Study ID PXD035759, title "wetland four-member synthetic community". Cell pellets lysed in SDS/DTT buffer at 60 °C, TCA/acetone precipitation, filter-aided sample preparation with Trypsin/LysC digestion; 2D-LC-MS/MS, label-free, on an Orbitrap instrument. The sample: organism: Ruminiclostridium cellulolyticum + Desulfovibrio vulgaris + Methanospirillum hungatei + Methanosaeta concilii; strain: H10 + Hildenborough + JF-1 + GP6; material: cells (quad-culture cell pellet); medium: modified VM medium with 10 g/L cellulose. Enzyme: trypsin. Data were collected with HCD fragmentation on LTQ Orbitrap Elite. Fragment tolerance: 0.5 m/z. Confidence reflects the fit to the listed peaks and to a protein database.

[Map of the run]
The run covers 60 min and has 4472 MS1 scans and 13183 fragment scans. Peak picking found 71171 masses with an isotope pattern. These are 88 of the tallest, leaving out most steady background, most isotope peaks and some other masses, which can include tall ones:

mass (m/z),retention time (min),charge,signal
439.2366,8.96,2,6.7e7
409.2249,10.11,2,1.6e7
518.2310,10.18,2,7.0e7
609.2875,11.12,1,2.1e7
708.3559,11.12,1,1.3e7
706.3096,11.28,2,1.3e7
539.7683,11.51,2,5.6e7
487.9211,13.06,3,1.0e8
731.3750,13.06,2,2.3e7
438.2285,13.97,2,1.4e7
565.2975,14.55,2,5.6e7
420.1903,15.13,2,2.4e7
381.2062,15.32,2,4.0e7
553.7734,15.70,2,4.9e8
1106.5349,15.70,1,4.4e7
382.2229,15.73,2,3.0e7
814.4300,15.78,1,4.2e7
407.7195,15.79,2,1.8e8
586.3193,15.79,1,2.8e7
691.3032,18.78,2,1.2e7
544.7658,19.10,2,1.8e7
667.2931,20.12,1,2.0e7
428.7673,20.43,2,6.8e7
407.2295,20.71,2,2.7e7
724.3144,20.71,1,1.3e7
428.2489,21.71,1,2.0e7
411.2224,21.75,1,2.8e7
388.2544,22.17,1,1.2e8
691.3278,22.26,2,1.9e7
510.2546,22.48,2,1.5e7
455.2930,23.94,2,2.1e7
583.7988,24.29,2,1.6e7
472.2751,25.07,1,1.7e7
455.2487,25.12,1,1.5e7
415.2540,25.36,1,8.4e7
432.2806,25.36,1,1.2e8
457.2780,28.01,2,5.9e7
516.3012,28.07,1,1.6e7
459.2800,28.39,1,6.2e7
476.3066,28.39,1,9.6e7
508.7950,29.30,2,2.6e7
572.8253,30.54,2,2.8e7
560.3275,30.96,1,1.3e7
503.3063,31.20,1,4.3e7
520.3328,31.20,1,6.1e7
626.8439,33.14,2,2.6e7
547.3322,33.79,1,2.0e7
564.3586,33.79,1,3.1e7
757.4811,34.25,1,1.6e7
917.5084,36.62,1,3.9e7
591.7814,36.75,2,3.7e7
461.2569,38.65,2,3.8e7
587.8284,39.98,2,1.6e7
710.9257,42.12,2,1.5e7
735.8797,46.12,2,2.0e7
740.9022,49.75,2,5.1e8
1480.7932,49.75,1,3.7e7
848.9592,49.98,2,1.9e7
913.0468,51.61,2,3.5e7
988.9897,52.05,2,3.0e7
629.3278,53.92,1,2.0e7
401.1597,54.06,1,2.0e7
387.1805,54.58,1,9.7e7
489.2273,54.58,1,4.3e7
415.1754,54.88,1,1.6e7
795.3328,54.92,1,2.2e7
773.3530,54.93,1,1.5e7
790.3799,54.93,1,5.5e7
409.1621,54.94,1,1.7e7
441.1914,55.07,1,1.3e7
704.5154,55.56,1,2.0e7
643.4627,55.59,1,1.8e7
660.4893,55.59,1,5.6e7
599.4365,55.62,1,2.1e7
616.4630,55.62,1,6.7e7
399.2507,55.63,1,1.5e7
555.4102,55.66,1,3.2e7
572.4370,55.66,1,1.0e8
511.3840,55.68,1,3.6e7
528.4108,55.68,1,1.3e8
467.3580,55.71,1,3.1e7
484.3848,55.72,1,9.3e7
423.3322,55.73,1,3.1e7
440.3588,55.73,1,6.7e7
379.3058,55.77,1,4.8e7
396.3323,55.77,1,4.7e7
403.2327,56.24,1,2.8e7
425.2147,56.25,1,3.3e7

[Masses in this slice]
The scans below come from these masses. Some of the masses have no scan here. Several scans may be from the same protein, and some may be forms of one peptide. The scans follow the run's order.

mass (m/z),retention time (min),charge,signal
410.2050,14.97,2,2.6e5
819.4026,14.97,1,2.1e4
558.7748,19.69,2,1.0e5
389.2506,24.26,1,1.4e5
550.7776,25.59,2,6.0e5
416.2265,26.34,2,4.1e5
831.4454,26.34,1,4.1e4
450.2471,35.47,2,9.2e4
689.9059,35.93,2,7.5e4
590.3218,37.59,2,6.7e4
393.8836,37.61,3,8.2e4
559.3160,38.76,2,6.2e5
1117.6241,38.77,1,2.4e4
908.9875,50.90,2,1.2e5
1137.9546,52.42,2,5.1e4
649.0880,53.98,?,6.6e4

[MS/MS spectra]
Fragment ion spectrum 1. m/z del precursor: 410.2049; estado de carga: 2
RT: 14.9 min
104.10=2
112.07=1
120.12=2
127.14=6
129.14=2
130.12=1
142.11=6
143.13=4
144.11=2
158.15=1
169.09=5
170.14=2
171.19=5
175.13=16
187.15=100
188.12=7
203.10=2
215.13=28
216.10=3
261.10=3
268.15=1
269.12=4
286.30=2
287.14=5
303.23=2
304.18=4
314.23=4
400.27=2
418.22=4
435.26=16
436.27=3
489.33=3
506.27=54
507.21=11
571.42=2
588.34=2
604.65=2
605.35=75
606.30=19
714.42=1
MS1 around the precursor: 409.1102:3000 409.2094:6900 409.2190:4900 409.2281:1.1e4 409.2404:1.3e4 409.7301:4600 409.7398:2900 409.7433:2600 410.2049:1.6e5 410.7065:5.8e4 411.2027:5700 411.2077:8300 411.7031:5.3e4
Best match: DVVAMER, 0.99
Protein: Recombination protein RecR (recR, B8I551)
Peak identities: 175.13 is y1; 304.18 is y2; 435.26 is y3; 506.27 is y4; 605.35 is y5; 215.13 is b2; 314.23 is b3; 287.14 is y2-NH3; 418.22 is y3-NH3; 489.33 is y4-NH3; 588.34 is y5-NH3; 187.15 is a2; 104.10 is imm M; 436.27 is y3 isotope; 507.21 is y4 isotope; 606.30 is y5 isotope

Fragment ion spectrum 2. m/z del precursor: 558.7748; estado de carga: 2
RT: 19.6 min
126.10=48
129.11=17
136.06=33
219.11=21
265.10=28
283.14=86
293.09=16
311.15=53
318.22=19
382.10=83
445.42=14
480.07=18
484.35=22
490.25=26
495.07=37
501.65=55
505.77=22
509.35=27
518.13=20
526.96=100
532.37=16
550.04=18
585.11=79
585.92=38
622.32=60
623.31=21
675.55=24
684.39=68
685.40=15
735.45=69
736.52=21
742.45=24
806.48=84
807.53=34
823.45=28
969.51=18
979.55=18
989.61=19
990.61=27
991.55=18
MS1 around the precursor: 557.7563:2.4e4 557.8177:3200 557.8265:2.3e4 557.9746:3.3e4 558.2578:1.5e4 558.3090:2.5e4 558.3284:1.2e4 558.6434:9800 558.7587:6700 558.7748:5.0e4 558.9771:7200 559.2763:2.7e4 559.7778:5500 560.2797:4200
Best match: M(ox)YAIIM(ox)TGGK, 0.99
Protein: Large ribosomal subunit protein bL21 (rplU, B8I176)
Peak identities: 509.35 is y5; 622.32 is y6; 735.45 is y7; 806.48 is y8; 969.51 is y9; 311.15 is b2; 382.10 is b3; 129.11 is y1-H2O; 293.09 is b2-H2O; 283.14 is a2; 550.04 is prec-H2O++; 136.06 is imm Y; 623.31 is y6 isotope; 736.52 is y7 isotope; 807.53 is y8 isotope

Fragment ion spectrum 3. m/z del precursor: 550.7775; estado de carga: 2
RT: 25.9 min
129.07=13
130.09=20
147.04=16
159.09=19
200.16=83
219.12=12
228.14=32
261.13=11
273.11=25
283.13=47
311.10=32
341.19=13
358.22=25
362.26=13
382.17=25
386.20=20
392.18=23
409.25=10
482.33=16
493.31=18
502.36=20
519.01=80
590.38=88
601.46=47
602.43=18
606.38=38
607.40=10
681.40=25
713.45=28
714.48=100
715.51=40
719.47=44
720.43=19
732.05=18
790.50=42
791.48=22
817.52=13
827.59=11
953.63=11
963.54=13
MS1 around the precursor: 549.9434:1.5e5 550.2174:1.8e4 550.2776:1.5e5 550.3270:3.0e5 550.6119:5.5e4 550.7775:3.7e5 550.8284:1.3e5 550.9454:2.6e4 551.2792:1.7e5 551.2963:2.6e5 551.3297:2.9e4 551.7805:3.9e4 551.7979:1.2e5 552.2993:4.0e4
Relative to scan 2, this peptide measures about 15.99 Da lighter. The peaks in common include that scan's b2 and b3. Shifted by that mass: scan 2's y5 to 493.31, y6 to 606.38, y7 to 719.47, y8 to 790.50, y9 to 953.63.
Best match: M(ox)YAIIMTGGK, 0.99
Protein: Large ribosomal subunit protein bL21 (rplU, B8I176)
Peak identities: 147.04 is y1; 261.13 is y3; 362.26 is y4; 493.31 is y5; 606.38 is y6; 719.47 is y7; 790.50 is y8; 953.63 is y9; 311.10 is b2; 382.17 is b3; 129.07 is y1-H2O; 130.09 is y1-NH3; 590.38 is b5-H2O; 283.13 is a2; 607.40 is y6 isotope; 720.43 is y7 isotope; 791.48 is y8 isotope

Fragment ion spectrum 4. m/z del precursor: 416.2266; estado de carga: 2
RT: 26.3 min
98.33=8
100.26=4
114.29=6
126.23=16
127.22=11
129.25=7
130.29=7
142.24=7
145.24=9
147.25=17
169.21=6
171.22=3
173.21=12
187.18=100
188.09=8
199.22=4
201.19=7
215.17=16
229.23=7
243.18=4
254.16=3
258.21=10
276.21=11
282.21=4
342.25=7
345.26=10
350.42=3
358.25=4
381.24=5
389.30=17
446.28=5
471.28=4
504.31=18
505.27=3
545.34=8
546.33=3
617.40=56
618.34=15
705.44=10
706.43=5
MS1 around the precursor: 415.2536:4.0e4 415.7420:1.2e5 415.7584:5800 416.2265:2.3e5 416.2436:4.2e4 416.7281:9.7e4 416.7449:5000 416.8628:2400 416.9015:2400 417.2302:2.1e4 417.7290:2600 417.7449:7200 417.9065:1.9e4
Best match: DVLDLEK, 0.99
Protein: 4-hydroxy-tetrahydrodipicolinate reductase (dapB, B8I6K9)
Peak identities: 147.25 is y1; 276.21 is y2; 389.30 is y3; 504.31 is y4; 617.40 is y5; 215.17 is b2; 129.25 is y1-H2O; 258.21 is y2-H2O; 187.18 is a2; 505.27 is y4 isotope; 618.34 is y5 isotope

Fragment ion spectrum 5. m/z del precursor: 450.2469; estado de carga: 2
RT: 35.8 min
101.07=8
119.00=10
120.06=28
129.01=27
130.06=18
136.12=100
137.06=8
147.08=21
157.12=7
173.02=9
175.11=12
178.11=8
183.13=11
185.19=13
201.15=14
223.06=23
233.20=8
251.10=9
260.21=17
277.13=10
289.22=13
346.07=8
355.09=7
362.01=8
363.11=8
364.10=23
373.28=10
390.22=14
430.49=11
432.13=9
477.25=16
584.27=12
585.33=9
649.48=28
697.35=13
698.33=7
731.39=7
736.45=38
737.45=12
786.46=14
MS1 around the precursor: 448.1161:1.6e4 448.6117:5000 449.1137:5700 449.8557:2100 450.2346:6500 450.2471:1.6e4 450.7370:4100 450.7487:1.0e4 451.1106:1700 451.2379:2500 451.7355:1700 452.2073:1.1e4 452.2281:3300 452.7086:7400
Best match: YSFELIK, 0.85
Protein: Flavin reductase domain protein FMN-binding (Ccel_2225, B8I4R3)
Peak identities: 147.08 is y1; 260.21 is y2; 373.28 is y3; 649.48 is y5; 736.45 is y6; 251.10 is b2; 233.20 is b2-H2O; 223.06 is a2; 120.06 is imm F; 737.45 is y6 isotope

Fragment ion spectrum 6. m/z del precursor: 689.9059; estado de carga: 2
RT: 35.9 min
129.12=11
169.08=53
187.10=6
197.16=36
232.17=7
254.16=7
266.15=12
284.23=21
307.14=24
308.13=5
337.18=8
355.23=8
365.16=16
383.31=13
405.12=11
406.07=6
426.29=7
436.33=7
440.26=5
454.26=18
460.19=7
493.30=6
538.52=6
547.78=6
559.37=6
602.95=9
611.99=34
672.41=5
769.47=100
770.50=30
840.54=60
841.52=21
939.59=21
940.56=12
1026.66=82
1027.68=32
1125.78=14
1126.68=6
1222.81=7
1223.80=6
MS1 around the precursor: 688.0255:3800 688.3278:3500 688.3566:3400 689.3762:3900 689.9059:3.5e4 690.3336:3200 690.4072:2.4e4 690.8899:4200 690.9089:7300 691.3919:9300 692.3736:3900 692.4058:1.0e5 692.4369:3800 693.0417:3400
Best match: GVPVSVAPIVVEGR, 0.99
Protein: DUF2111 domain-containing protein (MCON_3353, F4BV37, Methanothrix soehngenii)
Peak identities: 232.17 is y2; 460.19 is y4; 559.37 is y5; 672.41 is y6; 769.47 is y7; 840.54 is y8; 939.59 is y9; 1026.66 is y10; 1125.78 is y11; 1222.81 is y12; 611.99 is y12++; 254.16 is b3; 440.26 is b5; 602.95 is y12-H2O++; 129.12 is a2; 770.50 is y7 isotope; 841.52 is y8 isotope; 940.56 is y9 isotope; 1027.68 is y10 isotope; 1126.68 is y11 isotope; 1223.80 is y12 isotope

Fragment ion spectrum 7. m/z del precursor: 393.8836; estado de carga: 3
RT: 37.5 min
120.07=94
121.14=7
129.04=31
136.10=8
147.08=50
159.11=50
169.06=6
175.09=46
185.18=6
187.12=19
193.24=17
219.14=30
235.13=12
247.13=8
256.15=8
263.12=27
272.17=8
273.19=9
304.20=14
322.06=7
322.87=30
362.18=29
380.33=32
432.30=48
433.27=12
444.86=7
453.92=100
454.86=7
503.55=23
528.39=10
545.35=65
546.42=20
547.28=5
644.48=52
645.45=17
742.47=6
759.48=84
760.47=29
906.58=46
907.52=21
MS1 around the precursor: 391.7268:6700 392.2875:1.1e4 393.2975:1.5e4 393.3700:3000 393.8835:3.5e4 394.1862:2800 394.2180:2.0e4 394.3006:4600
Best match: SSVFDVLKER, 0.99
Protein: Tyrosine--tRNA ligase (tyrS, B8I3Z3)
Peak identities: 304.20 is y2; 432.30 is y3; 545.35 is y4; 273.19 is y4++; 644.48 is y5; 322.87 is y5++; 759.48 is y6; 380.33 is y6++; 906.58 is y7; 453.92 is y7++; 528.39 is y4-NH3; 742.47 is y6-NH3; 444.86 is y7-H2O++; 256.15 is b3-H2O; 147.08 is a2; 175.09 is b2 or y1; 503.55 is y8++ or b9++; 120.07 is imm F; 433.27 is y3 isotope; 546.42 is y4 isotope; 645.45 is y5 isotope; 760.47 is y6 isotope; 907.52 is y7 isotope

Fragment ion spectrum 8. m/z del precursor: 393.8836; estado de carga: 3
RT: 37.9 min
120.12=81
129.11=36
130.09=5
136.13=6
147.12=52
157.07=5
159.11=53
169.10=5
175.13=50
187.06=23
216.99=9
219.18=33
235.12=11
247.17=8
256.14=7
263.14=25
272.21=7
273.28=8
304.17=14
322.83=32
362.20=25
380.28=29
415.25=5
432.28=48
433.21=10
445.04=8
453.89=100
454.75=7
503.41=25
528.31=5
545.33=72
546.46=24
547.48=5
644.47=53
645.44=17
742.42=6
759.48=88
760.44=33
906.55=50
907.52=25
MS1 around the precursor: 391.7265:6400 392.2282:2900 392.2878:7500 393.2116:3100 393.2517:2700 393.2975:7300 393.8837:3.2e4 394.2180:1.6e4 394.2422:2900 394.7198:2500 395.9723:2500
Same precursor as scan 7 and at about the same time. Recurring here: that scan's y4, y4++, y5, y5++, y6, y6++, y7 and y7++.
Best match: SSVFDVLKER, 0.99
Protein: Tyrosine--tRNA ligase (tyrS, B8I3Z3)
Peak identities: 304.17 is y2; 432.28 is y3; 216.99 is y3++; 545.33 is y4; 273.28 is y4++; 644.47 is y5; 322.83 is y5++; 759.48 is y6; 380.28 is y6++; 906.55 is y7; 453.89 is y7++; 415.25 is y3-NH3; 528.31 is y4-NH3; 742.42 is y6-NH3; 256.14 is b3-H2O; 147.12 is a2; 175.13 is y1 or b2; 503.41 is b9++ or y8++; 120.12 is imm F; 433.21 is y3 isotope; 546.46 is y4 isotope; 645.44 is y5 isotope; 760.44 is y6 isotope; 907.52 is y7 isotope

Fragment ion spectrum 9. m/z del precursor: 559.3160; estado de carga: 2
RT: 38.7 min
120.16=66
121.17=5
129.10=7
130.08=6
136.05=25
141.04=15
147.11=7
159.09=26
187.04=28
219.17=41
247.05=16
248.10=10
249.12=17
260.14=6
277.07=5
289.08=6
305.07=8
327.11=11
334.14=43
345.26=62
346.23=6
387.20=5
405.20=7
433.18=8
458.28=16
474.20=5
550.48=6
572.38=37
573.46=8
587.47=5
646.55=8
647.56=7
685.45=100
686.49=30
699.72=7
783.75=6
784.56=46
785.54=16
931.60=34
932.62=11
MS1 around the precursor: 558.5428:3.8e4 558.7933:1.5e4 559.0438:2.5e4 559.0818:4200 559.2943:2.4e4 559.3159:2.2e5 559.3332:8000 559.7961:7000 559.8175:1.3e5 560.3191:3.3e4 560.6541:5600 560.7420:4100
Best match: GEFVINLPTK, 0.99
Protein: Flavin reductase domain protein FMN-binding (Ccel_2225, B8I4R3)
Peak identities: 147.11 is y1; 345.26 is y3; 458.28 is y4; 572.38 is y5; 685.45 is y6; 784.56 is y7; 931.60 is y8; 187.04 is b2; 334.14 is b3; 433.18 is b4; 129.10 is y1-H2O; 327.11 is y3-H2O; 159.09 is a2; 405.20 is a4; 550.48 is prec-H2O++; 120.16 is imm F; 573.46 is y5 isotope; 686.49 is y6 isotope; 785.54 is y7 isotope; 932.62 is y8 isotope

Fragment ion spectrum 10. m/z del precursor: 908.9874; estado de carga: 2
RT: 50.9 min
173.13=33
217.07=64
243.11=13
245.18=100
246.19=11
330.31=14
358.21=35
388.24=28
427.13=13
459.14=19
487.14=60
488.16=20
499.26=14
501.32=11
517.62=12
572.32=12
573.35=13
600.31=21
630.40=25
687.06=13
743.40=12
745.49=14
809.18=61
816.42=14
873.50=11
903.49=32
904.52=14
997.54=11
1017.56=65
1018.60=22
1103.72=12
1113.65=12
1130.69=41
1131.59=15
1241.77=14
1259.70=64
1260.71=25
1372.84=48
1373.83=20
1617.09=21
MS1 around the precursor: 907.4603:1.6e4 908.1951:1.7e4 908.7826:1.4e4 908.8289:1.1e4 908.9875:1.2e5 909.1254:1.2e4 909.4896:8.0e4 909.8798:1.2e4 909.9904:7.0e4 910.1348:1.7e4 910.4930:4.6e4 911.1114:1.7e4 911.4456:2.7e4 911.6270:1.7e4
Best match: SIPFIEINSADLEAGIK, 0.99
Protein: Tyrosine--tRNA ligase (tyrS, B8I3Z3)
Peak identities: 388.24 is y4; 630.40 is y6; 745.49 is y7; 816.42 is y8; 903.49 is y9; 1017.56 is y10; 1130.69 is y11; 1259.70 is y12; 1372.84 is y13; 687.06 is y13++; 809.18 is y15++; 243.11 is y2-NH3; 499.26 is y5-H2O; 1113.65 is y11-NH3; 1241.77 is y12-H2O; 427.13 is b4-H2O; 173.13 is a2; 904.52 is y9 isotope; 1018.60 is y10 isotope; 1131.59 is y11 isotope; 1260.71 is y12 isotope; 1373.83 is y13 isotope

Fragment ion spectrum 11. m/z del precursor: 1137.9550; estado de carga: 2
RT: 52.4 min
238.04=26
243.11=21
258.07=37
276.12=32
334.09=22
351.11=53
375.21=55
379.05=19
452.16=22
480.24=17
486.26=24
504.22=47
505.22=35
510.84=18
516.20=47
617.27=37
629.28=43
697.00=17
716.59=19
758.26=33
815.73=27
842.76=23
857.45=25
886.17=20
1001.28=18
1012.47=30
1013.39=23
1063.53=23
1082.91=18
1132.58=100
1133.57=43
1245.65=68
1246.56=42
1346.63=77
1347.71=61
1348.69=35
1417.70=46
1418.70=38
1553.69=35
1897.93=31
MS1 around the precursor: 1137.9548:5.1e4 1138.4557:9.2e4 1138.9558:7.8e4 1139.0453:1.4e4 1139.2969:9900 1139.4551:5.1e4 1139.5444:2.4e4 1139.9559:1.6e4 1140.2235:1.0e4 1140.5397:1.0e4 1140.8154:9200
Best match: no reliable match

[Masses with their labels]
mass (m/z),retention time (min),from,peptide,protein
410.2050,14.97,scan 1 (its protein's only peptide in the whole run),DVVAMER,recR (rests on one peptide)
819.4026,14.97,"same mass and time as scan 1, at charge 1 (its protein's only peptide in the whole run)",DVVAMER,recR (rests on one peptide)
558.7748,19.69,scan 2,M(ox)YAIIM(ox)TGGK,rplU
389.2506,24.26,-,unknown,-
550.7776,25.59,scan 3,M(ox)YAIIMTGGK,rplU
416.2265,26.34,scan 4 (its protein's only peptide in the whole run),DVLDLEK,dapB (rests on one peptide)
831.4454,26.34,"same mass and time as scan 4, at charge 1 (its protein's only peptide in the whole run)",DVLDLEK,dapB (rests on one peptide)
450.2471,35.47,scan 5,YSFELIK,Flavin reductase domain protein FMN-binding (B8I4R3)
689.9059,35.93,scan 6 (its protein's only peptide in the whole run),GVPVSVAPIVVEGR,DUF2111 domain-containing protein (F4BV37) (rests on one peptide)
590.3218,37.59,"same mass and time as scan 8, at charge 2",SSVFDVLKER,tyrS
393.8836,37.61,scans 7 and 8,SSVFDVLKER,tyrS
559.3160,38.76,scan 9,GEFVINLPTK,Flavin reductase domain protein FMN-binding (B8I4R3)
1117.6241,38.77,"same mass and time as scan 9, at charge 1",GEFVINLPTK,Flavin reductase domain protein FMN-binding (B8I4R3)
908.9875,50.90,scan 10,SIPFIEINSADLEAGIK,tyrS
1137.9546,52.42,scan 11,unknown,-
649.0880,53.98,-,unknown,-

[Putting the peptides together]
- Scans 5 and 9: 2 peptides of Flavin reductase domain protein FMN-binding (Ccel_2225, B8I4R3). These scans cover residues 56-62 and 65-74 of its 195 residues.
- Scans 7, 8 and 10: 2 peptides of Tyrosine--tRNA ligase (tyrS, B8I3Z3). These scans cover residues 2-11 and 327-343 of its 408 residues.